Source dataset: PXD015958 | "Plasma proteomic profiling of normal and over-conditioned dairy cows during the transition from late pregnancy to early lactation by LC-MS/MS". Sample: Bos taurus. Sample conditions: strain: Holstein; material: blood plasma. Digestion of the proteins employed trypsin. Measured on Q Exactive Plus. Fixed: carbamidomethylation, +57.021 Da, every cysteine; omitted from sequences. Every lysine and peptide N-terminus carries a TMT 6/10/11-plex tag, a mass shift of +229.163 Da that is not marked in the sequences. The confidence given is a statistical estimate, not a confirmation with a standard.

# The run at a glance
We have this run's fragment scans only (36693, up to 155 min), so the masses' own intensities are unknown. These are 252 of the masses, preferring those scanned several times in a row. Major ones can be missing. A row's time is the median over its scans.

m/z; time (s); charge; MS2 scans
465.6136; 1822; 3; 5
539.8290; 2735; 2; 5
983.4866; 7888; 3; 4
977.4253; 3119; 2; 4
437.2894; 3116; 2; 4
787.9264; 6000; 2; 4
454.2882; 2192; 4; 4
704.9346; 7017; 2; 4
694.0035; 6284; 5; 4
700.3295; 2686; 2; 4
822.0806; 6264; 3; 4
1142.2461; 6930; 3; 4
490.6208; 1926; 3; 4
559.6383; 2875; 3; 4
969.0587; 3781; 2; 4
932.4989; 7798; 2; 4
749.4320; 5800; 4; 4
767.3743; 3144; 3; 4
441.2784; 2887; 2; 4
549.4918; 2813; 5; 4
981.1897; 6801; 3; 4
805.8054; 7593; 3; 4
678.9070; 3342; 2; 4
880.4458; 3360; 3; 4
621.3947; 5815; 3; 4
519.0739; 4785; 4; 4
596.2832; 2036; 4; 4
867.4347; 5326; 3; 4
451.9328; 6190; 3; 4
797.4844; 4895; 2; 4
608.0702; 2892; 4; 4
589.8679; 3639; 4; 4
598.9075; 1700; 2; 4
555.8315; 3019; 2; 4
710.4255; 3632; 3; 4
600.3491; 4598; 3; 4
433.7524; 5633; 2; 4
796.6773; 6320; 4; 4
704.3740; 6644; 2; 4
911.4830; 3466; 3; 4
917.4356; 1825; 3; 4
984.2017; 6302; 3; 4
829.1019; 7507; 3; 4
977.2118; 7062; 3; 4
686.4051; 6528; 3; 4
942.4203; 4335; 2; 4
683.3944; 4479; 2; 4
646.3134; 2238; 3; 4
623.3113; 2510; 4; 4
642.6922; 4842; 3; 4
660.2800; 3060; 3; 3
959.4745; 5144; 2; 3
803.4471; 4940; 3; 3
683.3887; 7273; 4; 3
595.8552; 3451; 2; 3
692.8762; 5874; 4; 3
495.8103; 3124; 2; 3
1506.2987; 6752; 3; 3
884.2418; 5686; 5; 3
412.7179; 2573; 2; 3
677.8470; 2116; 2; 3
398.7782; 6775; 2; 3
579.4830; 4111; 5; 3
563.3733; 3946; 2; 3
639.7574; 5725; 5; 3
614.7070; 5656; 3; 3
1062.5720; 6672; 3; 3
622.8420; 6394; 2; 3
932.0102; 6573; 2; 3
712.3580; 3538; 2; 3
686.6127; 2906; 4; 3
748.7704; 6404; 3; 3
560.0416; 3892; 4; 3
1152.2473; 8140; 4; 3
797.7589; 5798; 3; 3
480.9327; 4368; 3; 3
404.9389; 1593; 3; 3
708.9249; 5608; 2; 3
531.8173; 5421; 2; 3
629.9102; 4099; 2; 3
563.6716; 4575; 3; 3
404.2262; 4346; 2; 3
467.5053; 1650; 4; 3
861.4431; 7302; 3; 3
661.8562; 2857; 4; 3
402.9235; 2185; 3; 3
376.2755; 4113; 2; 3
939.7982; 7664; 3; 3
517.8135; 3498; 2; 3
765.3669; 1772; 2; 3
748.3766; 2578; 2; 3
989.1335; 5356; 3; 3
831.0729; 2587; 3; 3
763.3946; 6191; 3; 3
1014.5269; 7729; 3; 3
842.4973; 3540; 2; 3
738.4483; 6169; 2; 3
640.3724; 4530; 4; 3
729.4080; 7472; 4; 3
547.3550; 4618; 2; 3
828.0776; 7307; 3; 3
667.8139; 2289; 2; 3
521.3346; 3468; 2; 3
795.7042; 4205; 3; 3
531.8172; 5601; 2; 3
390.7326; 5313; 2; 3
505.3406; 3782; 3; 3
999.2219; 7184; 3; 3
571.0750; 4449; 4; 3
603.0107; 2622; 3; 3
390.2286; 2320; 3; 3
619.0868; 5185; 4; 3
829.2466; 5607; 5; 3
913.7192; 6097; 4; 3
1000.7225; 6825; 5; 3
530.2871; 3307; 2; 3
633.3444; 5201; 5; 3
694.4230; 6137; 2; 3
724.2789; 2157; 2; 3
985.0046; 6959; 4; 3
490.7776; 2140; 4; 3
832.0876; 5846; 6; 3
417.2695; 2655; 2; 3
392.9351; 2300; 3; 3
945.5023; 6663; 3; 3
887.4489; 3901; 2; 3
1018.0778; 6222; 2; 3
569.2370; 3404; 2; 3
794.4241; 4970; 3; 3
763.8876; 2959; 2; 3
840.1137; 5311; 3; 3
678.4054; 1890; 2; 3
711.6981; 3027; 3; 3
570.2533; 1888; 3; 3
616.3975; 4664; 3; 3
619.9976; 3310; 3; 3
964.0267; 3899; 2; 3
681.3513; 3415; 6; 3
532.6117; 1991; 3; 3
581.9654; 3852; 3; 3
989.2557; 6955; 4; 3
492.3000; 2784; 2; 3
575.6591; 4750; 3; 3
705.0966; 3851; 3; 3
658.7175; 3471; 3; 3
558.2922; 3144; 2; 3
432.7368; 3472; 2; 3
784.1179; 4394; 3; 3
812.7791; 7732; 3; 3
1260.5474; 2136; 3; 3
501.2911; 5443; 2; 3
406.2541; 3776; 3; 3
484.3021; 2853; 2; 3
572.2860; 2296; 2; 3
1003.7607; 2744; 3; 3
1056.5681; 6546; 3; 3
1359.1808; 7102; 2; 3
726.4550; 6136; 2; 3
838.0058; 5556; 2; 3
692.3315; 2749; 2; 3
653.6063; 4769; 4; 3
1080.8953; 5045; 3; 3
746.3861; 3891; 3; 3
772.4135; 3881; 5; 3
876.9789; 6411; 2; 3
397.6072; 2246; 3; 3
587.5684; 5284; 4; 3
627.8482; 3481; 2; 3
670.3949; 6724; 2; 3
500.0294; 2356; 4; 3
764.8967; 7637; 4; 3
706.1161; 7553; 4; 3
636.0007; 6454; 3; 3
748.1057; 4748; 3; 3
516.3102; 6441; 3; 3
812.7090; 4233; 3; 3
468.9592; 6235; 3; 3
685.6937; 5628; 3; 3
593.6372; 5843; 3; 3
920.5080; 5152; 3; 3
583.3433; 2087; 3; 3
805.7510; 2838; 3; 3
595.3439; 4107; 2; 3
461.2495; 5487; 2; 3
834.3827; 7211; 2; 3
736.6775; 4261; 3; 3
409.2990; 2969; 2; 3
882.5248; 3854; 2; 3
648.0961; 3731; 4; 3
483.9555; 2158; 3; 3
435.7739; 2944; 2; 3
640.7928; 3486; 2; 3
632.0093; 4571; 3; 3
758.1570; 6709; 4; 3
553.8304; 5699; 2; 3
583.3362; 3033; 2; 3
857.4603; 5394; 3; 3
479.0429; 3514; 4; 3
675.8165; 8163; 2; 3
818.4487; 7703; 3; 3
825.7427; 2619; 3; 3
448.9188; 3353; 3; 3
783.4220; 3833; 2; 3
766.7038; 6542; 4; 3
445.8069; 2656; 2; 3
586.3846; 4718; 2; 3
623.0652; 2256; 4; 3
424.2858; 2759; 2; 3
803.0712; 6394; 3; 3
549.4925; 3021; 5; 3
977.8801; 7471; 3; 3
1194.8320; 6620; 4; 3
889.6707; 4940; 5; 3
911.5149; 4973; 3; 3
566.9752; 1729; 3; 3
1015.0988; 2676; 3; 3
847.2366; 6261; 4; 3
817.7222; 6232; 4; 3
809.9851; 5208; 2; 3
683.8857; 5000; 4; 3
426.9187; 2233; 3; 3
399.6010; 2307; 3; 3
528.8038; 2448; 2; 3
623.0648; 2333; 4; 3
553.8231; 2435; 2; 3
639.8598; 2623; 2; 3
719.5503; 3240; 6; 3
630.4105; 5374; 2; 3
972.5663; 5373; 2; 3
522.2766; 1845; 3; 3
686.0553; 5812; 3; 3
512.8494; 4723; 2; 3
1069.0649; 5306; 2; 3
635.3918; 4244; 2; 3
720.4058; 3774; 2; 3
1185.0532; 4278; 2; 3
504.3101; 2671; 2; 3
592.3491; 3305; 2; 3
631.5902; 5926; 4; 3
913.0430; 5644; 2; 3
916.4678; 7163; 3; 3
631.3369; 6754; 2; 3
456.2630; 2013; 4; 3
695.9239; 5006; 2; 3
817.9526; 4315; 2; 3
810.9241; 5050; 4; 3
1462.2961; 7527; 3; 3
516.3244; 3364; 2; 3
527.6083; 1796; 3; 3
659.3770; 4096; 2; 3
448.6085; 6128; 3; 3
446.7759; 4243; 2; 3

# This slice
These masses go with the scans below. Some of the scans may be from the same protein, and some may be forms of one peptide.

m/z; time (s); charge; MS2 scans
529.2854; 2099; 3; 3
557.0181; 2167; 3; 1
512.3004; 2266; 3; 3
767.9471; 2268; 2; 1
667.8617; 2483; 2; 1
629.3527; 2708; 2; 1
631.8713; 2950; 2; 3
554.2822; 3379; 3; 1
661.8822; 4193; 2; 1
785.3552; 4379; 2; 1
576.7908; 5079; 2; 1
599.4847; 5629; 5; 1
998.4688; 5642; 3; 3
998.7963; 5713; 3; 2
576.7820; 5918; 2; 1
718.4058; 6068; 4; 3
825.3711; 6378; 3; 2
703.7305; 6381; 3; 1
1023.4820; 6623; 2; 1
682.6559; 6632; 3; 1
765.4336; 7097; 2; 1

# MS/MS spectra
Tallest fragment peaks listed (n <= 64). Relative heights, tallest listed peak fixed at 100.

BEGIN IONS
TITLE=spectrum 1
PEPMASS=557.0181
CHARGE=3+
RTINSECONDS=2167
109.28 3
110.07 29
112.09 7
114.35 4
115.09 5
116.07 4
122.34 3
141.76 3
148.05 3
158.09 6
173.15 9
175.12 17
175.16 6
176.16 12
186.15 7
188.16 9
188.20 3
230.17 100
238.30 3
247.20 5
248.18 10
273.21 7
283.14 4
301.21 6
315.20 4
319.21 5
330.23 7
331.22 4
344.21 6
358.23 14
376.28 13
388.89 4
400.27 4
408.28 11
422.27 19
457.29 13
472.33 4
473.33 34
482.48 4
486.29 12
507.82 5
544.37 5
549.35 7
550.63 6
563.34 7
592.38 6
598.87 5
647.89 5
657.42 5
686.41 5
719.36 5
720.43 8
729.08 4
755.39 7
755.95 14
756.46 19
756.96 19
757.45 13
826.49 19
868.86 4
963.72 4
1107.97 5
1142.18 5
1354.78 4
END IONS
Call: QQKPRLERR
Probability correct: 65%
Next best: n/a
Protein: BTB/POZ domain-containing protein 16 (BTBD16, A0AAA9TQJ5), if the peptide is right
Matched peaks: y1 +R at 175.12; y2 +R at 331.22; y6 at 826.49; y7^2 +K at 592.38; b1 +Q at 358.23; b2 +Q at 486.29; b3^2 +K at 422.27; y1-17 at 158.09; y8-17^2 at 647.89; a1 at 330.23; imm. R-17 at 112.09; cleaved tag at 230.17

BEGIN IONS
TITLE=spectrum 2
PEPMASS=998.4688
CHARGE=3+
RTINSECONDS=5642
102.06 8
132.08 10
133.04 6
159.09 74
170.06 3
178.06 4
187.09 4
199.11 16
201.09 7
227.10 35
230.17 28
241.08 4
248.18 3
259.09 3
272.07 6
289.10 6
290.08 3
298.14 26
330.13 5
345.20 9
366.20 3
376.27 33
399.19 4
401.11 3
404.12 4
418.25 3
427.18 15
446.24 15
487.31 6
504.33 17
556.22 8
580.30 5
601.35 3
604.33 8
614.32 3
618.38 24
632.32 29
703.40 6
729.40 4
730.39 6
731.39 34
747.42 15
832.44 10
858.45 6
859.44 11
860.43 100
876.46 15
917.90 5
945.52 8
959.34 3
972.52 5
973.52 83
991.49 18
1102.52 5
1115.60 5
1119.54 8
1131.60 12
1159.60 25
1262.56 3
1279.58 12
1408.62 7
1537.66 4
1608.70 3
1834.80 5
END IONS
Call: DTWVELWPEAEECQDEENQK
Probability correct: 99%
Next best: n/a
Protein: Complement C3 (C3, Q2UVX4)
Matched peaks: y1 +K at 376.27; y2 +Q at 504.33; y3 +N at 618.38; y4 +E at 747.42; y5 +E at 876.46; y6 +D at 991.49; y7 +Q at 1119.54; y8 +C at 1279.58; y9 +E at 1408.62; y10 +E at 1537.66; y11 +A at 1608.70; y13 +PE at 1834.80; y13^2 at 917.90; b1 +D at 345.20; b2 +T at 446.24; b3 +W at 632.32; b4 +V at 731.39; b5 +E at 860.43; b6 +L at 973.52; b7 +W at 1159.60; y2-17 at 487.31; y3-17 at 601.35; y4-18 at 729.40; y4-17 at 730.39; y5-18 at 858.45; y5-17 at 859.44; y7-17 at 1102.52; y8-17 at 1262.56; b3-18 at 614.32; a2 at 418.25; a3 at 604.33; a4 at 703.40; a5 at 832.44; a6 at 945.52; a7 at 1131.60; int PE-28 at 199.11; int EA at 201.09; int PE at 227.10; int EE-18 at 241.08; int EE at 259.09; int EC-18 at 272.07; int CQ at 289.10; int EC at 290.08; int PEA at 298.14; int EAE at 330.13; int CQD at 404.12; int PEAE at 427.18; int PEAEE at 556.22; imm. E at 102.06; imm. C(cam) at 133.04; imm. W at 159.09; cleaved tag at 230.17

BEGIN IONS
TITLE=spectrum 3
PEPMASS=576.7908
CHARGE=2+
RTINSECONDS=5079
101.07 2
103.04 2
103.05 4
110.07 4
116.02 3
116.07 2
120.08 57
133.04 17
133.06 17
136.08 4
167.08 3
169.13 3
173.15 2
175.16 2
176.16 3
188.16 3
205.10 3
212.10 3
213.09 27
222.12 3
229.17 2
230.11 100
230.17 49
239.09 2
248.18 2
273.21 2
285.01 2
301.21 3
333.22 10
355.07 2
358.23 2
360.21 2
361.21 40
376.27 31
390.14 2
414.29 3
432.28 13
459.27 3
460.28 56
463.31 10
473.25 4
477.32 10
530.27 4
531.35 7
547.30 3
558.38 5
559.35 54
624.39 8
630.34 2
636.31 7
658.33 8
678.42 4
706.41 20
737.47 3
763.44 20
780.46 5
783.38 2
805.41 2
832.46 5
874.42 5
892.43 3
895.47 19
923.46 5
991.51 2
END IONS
Call: MVVFGCPN
Probability correct: 99%
Next best: n/a
Protein: Complement C3 (C3, Q2UVX4)
Matched peaks: y1 +N at 133.06; y2 +P at 230.11; y3 +C at 390.14; b1 +M at 361.21; b2 +V at 460.28; b3 +V at 559.35; b4 +F at 706.41; b5 +G at 763.44; b6 +C at 923.46; y2-18 at 212.10; y2-17 at 213.09; a1 at 333.22; a2 at 432.28; a3 at 531.35; a4 at 678.42; a6 at 895.47; int FG at 205.10; imm. F at 120.08; imm. C(cam) at 133.04; cleaved tag at 230.17

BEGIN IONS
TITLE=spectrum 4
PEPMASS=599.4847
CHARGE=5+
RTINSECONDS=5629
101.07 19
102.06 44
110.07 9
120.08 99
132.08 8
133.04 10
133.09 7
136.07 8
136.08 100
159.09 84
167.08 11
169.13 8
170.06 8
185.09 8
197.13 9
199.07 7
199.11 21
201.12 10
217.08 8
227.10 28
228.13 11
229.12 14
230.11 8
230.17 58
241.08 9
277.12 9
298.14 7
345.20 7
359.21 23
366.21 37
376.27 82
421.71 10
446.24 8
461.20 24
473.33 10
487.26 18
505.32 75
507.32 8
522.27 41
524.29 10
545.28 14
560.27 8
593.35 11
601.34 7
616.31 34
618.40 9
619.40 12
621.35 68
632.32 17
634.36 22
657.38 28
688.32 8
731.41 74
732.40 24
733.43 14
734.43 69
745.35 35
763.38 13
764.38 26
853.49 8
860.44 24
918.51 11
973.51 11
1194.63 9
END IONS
The same neutral mass as scan 2, in a different charge state and at about the same time. The peaks in common include that scan's b1, b2, b3, b5, b6 and y1.
Call: DTWVELWPEAEECQDEENQK
Probability correct: 90%
Next best: n/a
Protein: Complement C3 (C3, Q2UVX4)
Matched peaks: y1 +K at 376.27; b1 +D at 345.20; b2 +T at 446.24; b3 +W at 632.32; b5 +VE at 860.44; b6 +L at 973.51; y3-17 at 601.34; imm. Q at 101.07; imm. E at 102.06; imm. C(cam) at 133.04; imm. W at 159.09; cleaved tag at 230.17
Looks chimeric with: EYVLPSFEVQLEPEEK, charge 4, m/z 599.33; its peaks: y2 at 505.32; b2 at 522.27; b3 at 621.35; y3 at 634.36; y4 at 731.41; b4 at 734.43; b6 at 918.51; b8 at 1194.63

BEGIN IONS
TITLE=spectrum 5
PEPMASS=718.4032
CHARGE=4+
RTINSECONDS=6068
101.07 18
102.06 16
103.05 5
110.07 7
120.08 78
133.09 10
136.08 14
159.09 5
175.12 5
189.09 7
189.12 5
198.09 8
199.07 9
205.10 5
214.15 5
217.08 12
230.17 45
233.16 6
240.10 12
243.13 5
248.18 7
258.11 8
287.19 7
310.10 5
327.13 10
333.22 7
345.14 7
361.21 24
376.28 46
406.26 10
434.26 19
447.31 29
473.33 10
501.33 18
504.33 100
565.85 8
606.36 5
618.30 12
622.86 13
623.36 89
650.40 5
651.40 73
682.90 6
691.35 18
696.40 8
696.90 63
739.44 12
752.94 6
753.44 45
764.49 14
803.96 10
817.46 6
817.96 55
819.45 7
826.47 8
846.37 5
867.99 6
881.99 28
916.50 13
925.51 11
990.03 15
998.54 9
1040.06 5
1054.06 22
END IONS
Call: GFPIKEDFLEQSEQLFGAK
Probability correct: 99%
Next best: n/a
Protein: Alpha-2-antiplasmin (SERPINF2, P28800)
Matched peaks: y1 +K at 376.28; y2 +A at 447.31; y3 +G at 504.33; y4 +F at 651.40; y5 +L at 764.49; b1 +G at 287.19; b2 +F at 434.26; b5^2 +PIK at 501.33; b6^2 +E at 565.85; b7^2 +D at 623.36; b8^2 +F at 696.90; b9^2 +L at 753.44; b10^2 +E at 817.96; b11^2 +Q at 881.99; b12^2 +S at 925.51; b13^2 +E at 990.03; b14^2 +Q at 1054.06; b12-18^2 at 916.50; a2 at 406.26; int SE-28 at 189.09; int SE-18 at 199.07; int FG at 205.10; int SE at 217.08; int LE at 243.13; int EQS-18 at 327.13; int EQS at 345.14; imm. Q at 101.07; imm. E at 102.06; imm. F at 120.08; cleaved tag at 230.17

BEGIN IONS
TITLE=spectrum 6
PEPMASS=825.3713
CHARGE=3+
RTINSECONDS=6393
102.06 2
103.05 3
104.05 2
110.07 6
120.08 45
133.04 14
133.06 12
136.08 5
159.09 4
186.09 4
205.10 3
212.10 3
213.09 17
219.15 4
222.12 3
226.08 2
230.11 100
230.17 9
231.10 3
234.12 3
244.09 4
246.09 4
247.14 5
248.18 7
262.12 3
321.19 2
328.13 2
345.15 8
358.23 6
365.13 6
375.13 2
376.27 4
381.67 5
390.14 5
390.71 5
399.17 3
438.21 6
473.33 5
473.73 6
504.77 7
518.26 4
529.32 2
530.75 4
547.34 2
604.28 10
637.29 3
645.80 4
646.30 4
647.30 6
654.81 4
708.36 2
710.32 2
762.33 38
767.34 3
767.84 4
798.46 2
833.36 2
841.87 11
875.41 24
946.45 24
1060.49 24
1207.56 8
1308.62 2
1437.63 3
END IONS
Compared with scan 3, the neutral mass is about 1321.53 Da heavier. The peaks in common include scan 3's y1, y2 and y3.
Call: QCEDLANFTENMVVFGCPN
Probability correct: 99%
Next best: n/a
Protein: Complement C3 (C3, Q2UVX4)
Matched peaks: y1 +N at 133.06; y2 +P at 230.11; y3 +C at 390.14; b1 +Q at 358.23; b2 +C at 518.26; b3 +E at 647.30; b4 +D at 762.33; b5 +L at 875.41; b6 +A at 946.45; b7 +N at 1060.49; b8 +F at 1207.56; y2-18 at 212.10; y2-17 at 213.09; int AN at 186.09; int FG at 205.10; int VF-28 at 219.15; int EN-18 at 226.08; int TE at 231.10; int NF-28 at 234.12; int EN at 244.09; int NM at 246.09; int VF at 247.14; int NF at 262.12; int FGC at 365.13; int ENM at 375.13; imm. E at 102.06; imm. M at 104.05; imm. F at 120.08; imm. C(cam) at 133.04; cleaved tag at 230.17

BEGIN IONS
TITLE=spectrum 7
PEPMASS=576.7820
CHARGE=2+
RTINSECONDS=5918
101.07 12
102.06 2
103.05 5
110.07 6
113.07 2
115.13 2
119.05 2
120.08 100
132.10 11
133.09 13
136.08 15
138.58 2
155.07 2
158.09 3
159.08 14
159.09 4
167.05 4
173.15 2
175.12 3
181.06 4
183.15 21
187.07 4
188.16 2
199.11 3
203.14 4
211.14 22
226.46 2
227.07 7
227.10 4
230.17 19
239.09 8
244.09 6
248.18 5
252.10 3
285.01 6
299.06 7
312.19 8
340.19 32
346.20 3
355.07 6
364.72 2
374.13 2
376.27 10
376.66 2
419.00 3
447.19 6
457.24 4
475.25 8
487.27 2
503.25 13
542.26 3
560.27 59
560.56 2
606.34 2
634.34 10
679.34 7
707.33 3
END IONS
Call: unassigned

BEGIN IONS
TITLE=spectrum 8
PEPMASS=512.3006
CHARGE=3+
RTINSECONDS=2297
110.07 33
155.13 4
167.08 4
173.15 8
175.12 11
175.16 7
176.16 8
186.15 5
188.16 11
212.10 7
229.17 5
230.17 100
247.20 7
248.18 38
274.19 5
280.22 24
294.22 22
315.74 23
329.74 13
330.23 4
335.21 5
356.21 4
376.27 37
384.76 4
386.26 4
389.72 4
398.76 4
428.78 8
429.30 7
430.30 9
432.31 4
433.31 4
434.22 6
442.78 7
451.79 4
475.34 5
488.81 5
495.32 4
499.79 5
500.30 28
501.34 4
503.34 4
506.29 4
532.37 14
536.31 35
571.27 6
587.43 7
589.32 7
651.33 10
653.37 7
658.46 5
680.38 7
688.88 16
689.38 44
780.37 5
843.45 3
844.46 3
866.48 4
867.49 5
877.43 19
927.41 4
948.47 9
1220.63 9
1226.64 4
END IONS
Call: KAPEDCK
Probability correct: 99%
Next best: n/a
Protein: Alpha-2-antiplasmin (SERPINF2, P28800)
Matched peaks: y1 +K at 376.27; y2 +C at 536.31; y3 +D at 651.33; y4 +E at 780.37; y5 +P at 877.43; y6 +A at 948.47; b1 +K at 587.43; b1^2 at 294.22; b2 +A at 658.46; b2^2 at 329.74; b4^2 +PE at 442.78; b5^2 +D at 500.30; parent-18^3 at 506.29; cleaved tag at 230.17

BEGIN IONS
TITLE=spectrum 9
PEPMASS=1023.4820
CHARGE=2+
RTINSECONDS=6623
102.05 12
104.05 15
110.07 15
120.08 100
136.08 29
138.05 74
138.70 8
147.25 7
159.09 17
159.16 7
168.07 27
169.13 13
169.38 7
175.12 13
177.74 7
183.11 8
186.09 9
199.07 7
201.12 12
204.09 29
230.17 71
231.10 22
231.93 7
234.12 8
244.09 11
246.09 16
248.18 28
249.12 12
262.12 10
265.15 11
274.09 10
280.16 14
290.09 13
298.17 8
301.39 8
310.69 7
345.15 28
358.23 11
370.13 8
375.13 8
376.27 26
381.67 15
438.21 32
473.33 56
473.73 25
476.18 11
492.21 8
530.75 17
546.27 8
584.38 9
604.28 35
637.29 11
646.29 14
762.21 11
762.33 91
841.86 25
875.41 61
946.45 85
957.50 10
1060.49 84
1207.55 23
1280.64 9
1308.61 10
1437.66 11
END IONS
Compared with scan 6, the neutral mass is about 428.14 Da lighter. Shared peaks include scan 6's b1, b4, b5, b6, b7 and b8.
Call: QCEDLANFTENMVVF
Probability correct: 99%
Next best: n/a
Protein: Complement C3 (C3, Q2UVX4)
Matched peaks: y2 +VF at 265.15; b1 +Q at 358.23; b4 +CED at 762.33; b5 +L at 875.41; b6 +A at 946.45; b7 +N at 1060.49; b8 +F at 1207.55; b9 +T at 1308.61; b10 +E at 1437.66; int ENM at 375.13; int TENM at 476.18; imm. E at 102.05; imm. M at 104.05; imm. F at 120.08; cleaved tag at 230.17

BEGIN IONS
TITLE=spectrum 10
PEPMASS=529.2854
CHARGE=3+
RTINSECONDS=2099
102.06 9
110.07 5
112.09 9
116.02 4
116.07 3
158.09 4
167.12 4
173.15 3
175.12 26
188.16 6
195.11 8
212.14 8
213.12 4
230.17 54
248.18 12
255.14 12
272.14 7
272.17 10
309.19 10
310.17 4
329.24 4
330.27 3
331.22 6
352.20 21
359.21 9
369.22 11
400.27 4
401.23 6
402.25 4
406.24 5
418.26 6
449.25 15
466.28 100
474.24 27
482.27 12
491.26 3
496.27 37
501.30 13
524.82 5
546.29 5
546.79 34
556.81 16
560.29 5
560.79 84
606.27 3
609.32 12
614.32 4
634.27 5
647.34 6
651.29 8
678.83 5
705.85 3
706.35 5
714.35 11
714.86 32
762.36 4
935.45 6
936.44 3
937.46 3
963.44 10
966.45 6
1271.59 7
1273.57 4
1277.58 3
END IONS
Call: M(+15.99)EIRRGGDGPPR
Probability correct: 60%
Next best: n/a
Protein: AVL9 cell migration associated (AVL9, A0AAA9T1V8), if the peptide is right
Matched peaks: y1 +R at 175.12; y2 +P at 272.17; y3 +P at 369.22; b9^2 at 609.32; y1-17 at 158.09; y2-17 at 255.14; y3-17 at 352.20; imm. E at 102.06; imm. R-17 at 112.09; cleaved tag at 230.17

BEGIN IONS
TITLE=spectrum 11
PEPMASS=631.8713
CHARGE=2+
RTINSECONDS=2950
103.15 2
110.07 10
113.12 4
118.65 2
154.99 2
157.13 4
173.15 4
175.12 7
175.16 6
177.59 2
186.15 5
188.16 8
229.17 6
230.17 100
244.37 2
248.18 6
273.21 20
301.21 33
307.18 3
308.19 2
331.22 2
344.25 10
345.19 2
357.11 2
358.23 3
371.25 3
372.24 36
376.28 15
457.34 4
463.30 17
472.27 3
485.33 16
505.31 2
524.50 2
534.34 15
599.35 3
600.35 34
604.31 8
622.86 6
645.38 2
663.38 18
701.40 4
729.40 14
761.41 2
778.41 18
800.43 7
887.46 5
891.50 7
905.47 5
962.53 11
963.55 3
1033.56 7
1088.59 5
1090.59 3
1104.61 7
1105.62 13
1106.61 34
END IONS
Call: unidentified

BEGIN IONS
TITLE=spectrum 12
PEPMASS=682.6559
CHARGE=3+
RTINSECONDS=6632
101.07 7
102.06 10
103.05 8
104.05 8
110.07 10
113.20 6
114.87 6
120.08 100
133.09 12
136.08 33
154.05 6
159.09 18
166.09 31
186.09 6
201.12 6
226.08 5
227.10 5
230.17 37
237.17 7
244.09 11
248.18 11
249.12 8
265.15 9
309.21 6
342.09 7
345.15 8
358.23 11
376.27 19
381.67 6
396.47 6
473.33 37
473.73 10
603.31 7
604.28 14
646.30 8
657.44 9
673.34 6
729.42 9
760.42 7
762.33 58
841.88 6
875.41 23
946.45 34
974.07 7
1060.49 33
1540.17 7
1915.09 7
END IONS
Same neutral mass as scan 9, in a different charge state and at about the same time. Shared peaks include scan 9's b1, b4, b5, b6, b7 and y2.
Call: QCEDLANFTENMVVF
Probability correct: 99%
Next best: n/a
Protein: Complement C3 (C3, Q2UVX4)
Matched peaks: y1 +F at 166.09; y2 +V at 265.15; b1 +Q at 358.23; b4 +CED at 762.33; b5 +L at 875.41; b6 +A at 946.45; b7 +N at 1060.49; int AN at 186.09; int EN-18 at 226.08; int EN at 244.09; int FT at 249.12; imm. Q at 101.07; imm. E at 102.06; imm. M at 104.05; imm. F at 120.08; cleaved tag at 230.17

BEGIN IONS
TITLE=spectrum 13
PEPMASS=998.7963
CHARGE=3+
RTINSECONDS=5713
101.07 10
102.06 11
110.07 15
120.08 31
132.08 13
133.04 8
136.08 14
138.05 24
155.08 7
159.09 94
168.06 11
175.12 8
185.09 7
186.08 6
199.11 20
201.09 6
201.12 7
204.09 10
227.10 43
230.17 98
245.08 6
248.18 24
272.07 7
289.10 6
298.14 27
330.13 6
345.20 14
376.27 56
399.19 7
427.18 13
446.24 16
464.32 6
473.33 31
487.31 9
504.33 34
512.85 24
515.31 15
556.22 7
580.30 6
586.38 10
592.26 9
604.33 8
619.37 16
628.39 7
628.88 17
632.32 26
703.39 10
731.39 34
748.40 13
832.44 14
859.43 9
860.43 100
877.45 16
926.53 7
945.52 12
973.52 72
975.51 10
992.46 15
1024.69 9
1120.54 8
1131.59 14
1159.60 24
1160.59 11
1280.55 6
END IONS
Compared with scan 4, this peptide measures about 0.98 Da heavier. Recurring here: scan 4's b1, b2, b3, b5, b6 and y1.
Call: DTWVELWPEAEECQDEEN(+0.98)QK
Probability correct: 98%
Next best: n/a
Protein: Complement C3 (C3, Q2UVX4)
Matched peaks: y1 +K at 376.27; y2 +Q at 504.33; y3 +N(+0.98) at 619.37; y4 +E at 748.40; y5 +E at 877.45; y6 +D at 992.46; y7 +Q at 1120.54; y8 +C at 1280.55; b1 +D at 345.20; b2 +T at 446.24; b3 +W at 632.32; b4 +V at 731.39; b5 +E at 860.43; b6 +L at 973.52; b7 +W at 1159.60; y2-17 at 487.31; y5-18 at 859.43; a3 at 604.33; a4 at 703.39; a5 at 832.44; a6 at 945.52; int PE-28 at 199.11; int EA at 201.09; int PE at 227.10; int DE at 245.08; int CQ at 289.10; int PEA at 298.14; int EAE at 330.13; int PEAE at 427.18; int PEAEE at 556.22; imm. Q at 101.07; imm. E at 102.06; imm. C(cam) at 133.04; imm. W at 159.09; cleaved tag at 230.17

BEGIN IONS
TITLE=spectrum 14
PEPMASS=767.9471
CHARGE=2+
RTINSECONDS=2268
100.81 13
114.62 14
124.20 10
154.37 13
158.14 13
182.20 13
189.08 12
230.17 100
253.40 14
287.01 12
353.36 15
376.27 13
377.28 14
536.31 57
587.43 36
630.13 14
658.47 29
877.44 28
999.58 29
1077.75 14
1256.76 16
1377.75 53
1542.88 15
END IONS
Same neutral mass as scan 8, in a different charge state and at about the same time. Recurring here: that scan's b1, b2, y1 and y2.
Call: KAPEDCK
Probability correct: 98%
Next best: n/a
Protein: Alpha-2-antiplasmin (SERPINF2, P28800)
Matched peaks: y1 +K at 376.27; y2 +C at 536.31; b1 +K at 587.43; b2 +A at 658.47; b5 +PED at 999.58; cleaved tag at 230.17

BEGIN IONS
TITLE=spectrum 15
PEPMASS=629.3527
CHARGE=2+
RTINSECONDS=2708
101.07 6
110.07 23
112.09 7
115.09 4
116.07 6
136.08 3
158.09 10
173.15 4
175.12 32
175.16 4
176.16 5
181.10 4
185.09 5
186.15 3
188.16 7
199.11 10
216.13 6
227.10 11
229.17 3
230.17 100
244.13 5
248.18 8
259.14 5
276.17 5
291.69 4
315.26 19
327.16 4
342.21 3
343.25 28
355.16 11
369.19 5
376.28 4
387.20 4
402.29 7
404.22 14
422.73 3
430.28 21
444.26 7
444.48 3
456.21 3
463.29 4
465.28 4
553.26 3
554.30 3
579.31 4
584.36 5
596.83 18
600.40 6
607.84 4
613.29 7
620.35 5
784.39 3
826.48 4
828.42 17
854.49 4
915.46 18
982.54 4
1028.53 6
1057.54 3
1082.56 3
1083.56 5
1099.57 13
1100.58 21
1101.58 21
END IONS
Call: LSPTPEQTR
Probability correct: 95%
Next best: n/a
Protein: Alpha-2-antiplasmin (SERPINF2, P28800)
Matched peaks: y1 +R at 175.12; y2 +T at 276.17; y3 +Q at 404.22; y7 at 828.42; y8 +S at 915.46; b1 +L at 343.25; b2 +S at 430.28; b6 at 854.49; b7 +Q at 982.54; y1-17 at 158.09; y2-17 at 259.14; y3-17 at 387.20; y5-17 at 613.29; a1 at 315.26; a2 at 402.29; parent-18^2 at 620.35; int PEQ at 355.16; int TPEQ at 456.21; int PTPEQ at 553.26; imm. Q at 101.07; imm. R-17 at 112.09; cleaved tag at 230.17

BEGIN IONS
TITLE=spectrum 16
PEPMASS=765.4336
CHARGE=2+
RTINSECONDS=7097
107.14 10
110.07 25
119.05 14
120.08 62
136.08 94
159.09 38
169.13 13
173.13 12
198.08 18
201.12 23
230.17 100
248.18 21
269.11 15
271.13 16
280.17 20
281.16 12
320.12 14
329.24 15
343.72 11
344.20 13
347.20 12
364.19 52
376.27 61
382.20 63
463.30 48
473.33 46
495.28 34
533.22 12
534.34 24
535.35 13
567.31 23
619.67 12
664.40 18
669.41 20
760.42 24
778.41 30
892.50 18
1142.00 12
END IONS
Call: unassigned

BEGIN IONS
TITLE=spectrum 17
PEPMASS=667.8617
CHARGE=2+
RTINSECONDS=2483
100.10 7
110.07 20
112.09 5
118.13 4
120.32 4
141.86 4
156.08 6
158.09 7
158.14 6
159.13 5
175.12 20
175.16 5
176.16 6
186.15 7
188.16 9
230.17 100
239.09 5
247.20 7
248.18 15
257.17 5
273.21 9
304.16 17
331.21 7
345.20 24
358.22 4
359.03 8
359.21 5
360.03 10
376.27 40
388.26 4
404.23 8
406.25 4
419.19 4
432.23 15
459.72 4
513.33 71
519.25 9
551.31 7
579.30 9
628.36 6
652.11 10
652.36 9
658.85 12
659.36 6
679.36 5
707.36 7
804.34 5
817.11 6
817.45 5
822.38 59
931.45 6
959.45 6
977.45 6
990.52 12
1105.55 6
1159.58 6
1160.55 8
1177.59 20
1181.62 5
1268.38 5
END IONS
Call: DSFQDHK
Probability correct: 99%
Next best: n/a
Protein: Alpha-2-antiplasmin (SERPINF2, P28800)
Matched peaks: y1 +K at 376.27; y2 +H at 513.33; y3 +D at 628.36; y6 +SFQ at 990.52; b1 +D at 345.20; b2 +S at 432.23; b3 +F at 579.30; b4 +Q at 707.36; b5 +D at 822.38; b6 +H at 959.45; a2 at 404.23; a3 at 551.31; a4 at 679.36; a6 at 931.45; parent-18^2 at 658.85; imm. H at 110.07; cleaved tag at 230.17

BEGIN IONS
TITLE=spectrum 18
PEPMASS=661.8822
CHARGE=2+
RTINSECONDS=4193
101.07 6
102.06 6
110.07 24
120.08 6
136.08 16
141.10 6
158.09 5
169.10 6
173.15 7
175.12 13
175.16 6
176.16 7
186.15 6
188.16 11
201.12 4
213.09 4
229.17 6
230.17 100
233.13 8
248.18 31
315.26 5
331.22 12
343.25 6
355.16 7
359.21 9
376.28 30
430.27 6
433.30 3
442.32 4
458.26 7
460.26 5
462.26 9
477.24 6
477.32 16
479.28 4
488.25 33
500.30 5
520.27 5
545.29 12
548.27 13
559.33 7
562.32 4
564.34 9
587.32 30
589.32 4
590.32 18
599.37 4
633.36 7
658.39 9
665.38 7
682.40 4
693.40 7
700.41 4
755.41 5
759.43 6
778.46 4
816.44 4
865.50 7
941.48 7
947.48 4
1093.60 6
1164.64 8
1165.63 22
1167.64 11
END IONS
Call: PMSLTGMK
Probability correct: 99%
Next best: n/a
Protein: Alpha-2-antiplasmin (SERPINF2, P28800)
Matched peaks: y1 +K at 376.28; y3 +GM at 564.34; y4 +T at 665.38; y5 +L at 778.46; y6 +S at 865.50; b2 +PM at 458.26; b3 +S at 545.29; b4 +L at 658.39; b5 +T at 759.43; b6 +G at 816.44; b7 +M at 947.48; a2 at 430.27; cleaved tag at 230.17

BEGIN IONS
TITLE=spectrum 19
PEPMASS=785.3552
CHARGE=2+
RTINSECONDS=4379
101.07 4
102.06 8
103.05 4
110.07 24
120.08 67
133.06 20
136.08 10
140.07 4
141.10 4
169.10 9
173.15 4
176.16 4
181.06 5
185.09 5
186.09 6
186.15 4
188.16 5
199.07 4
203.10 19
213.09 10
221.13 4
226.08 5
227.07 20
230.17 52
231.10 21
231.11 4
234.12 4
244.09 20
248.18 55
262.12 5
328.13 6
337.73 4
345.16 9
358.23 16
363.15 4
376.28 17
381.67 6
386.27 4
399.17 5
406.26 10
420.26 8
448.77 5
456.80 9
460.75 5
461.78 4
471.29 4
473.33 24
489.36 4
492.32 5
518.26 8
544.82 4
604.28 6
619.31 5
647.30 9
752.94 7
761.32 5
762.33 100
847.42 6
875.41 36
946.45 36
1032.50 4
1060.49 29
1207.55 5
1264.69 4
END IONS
Compared with scan 12, the neutral mass is about 476.25 Da lighter. The peaks in common include that scan's b1, b4, b5, b6 and b7.
Call: QCEDLANFTEN
Probability correct: 99%
Next best: n/a
Protein: Complement C3 (C3, Q2UVX4)
Matched peaks: y1 +N at 133.06; y3 +TE at 363.15; b1 +Q at 358.23; b2 +C at 518.26; b3 +E at 647.30; b4 +D at 762.33; b5 +L at 875.41; b6 +A at 946.45; b7 +N at 1060.49; b8 +F at 1207.55; y2-18 at 244.09; a3 at 619.31; a5 at 847.42; a7 at 1032.50; int AN at 186.09; int TE-28 at 203.10; int TE-18 at 213.09; int TE at 231.10; int NF-28 at 234.12; int NF at 262.12; imm. Q at 101.07; imm. E at 102.06; imm. F at 120.08; cleaved tag at 230.17

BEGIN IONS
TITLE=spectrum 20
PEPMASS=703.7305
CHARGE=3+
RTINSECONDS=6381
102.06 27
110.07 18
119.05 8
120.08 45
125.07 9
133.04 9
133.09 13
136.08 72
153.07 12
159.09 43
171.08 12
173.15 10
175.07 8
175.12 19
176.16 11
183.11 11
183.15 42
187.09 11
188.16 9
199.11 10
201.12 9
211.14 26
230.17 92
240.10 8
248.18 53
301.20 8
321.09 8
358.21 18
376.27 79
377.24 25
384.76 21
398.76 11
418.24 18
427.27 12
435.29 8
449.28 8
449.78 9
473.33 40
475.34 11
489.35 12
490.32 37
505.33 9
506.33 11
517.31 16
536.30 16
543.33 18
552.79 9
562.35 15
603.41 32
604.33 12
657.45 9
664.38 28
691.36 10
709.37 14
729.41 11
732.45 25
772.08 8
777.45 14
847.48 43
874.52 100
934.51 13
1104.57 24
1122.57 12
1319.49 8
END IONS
Call: FILEDSTSLPLFVGSVR
Probability correct: 99%
Next best: n/a
Protein: Alpha-2-antiplasmin (SERPINF2, P28800)
Matched peaks: y1 +R at 175.12; y4 +GSV at 418.24; y5 +V at 517.31; y6 +F at 664.38; y7 +L at 777.45; y8 +P at 874.52; b1 +F at 377.24; b2 +I at 490.32; b3 +L at 603.41; b4 +E at 732.45; b5 +D at 847.48; b6 +S at 934.51; b8 +TS at 1122.57; b8-18 at 1104.57; int PLF at 358.21; imm. E at 102.06; imm. F at 120.08; cleaved tag at 230.17

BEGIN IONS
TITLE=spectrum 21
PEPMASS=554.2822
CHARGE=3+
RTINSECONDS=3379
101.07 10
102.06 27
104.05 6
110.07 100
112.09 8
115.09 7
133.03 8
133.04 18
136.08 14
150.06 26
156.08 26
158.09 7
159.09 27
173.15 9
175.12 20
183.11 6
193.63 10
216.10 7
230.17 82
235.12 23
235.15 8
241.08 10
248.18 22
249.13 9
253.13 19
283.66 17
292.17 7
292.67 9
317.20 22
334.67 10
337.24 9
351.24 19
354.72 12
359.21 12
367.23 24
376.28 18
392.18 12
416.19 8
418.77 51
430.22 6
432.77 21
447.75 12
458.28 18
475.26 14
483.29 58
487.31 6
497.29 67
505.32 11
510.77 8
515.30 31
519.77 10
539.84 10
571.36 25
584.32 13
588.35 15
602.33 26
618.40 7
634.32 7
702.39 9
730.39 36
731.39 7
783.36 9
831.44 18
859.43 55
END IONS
Call: EVLHADSGPCLPH
Probability correct: 85%
Next best: n/a
Protein: Alpha-2-antiplasmin (SERPINF2, P28800)
Matched peaks: y1 +H at 156.08; y2 +P at 253.13; b1 +E at 359.21; b2 +V at 458.28; b3 +L at 571.36; b4^2 +H at 354.72; b6^2 +AD at 447.75; b8^2 +SG at 519.77; y2-18 at 235.12; b8-18^2 at 510.77; imm. E at 102.06; imm. H at 110.07; imm. C(cam) at 133.04; cleaved tag at 230.17

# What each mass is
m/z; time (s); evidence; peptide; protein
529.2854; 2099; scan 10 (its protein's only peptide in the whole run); M(+15.99)EIRRGGDGPPR (uncertain); AVL9, if the peptide is right (rests on one peptide)
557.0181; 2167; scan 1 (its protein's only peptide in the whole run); QQKPRLERR (uncertain); BTBD16, if the peptide is right (rests on one peptide)
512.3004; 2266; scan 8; KAPEDCK; SERPINF2
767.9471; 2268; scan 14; KAPEDCK; SERPINF2
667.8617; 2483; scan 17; DSFQDHK; SERPINF2
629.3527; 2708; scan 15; LSPTPEQTR; SERPINF2
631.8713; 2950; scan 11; not assigned; -
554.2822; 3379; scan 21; EVLHADSGPCLPH; SERPINF2
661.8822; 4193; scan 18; PMSLTGMK; SERPINF2
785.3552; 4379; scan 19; QCEDLANFTEN; C3
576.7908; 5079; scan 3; MVVFGCPN; C3
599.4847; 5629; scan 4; DTWVELWPEAEECQDEENQK; C3
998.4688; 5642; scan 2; DTWVELWPEAEECQDEENQK; C3
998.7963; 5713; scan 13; DTWVELWPEAEECQDEEN(+0.98)QK; C3
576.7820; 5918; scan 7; not assigned; -
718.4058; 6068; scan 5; GFPIKEDFLEQSEQLFGAK; SERPINF2
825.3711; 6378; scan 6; QCEDLANFTENMVVFGCPN; C3
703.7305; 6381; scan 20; FILEDSTSLPLFVGSVR; SERPINF2
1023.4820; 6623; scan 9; QCEDLANFTENMVVF; C3
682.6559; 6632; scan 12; QCEDLANFTENMVVF; C3
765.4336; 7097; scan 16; not assigned; -

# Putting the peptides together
- Scans 2, 3, 4, 6, 9, 12, 13 and 19: 5 peptides of Complement C3 (C3, Q2UVX4). These scans cover residues 1623-1661 of its 1661 residues.
- Scans 5, 8, 14, 15, 17, 18, 20 and 21: 7 peptides of Alpha-2-antiplasmin (SERPINF2, P28800). These scans cover residues 66-81, 135-147, 172-198, 419-435 and 456-462 of its 492 residues.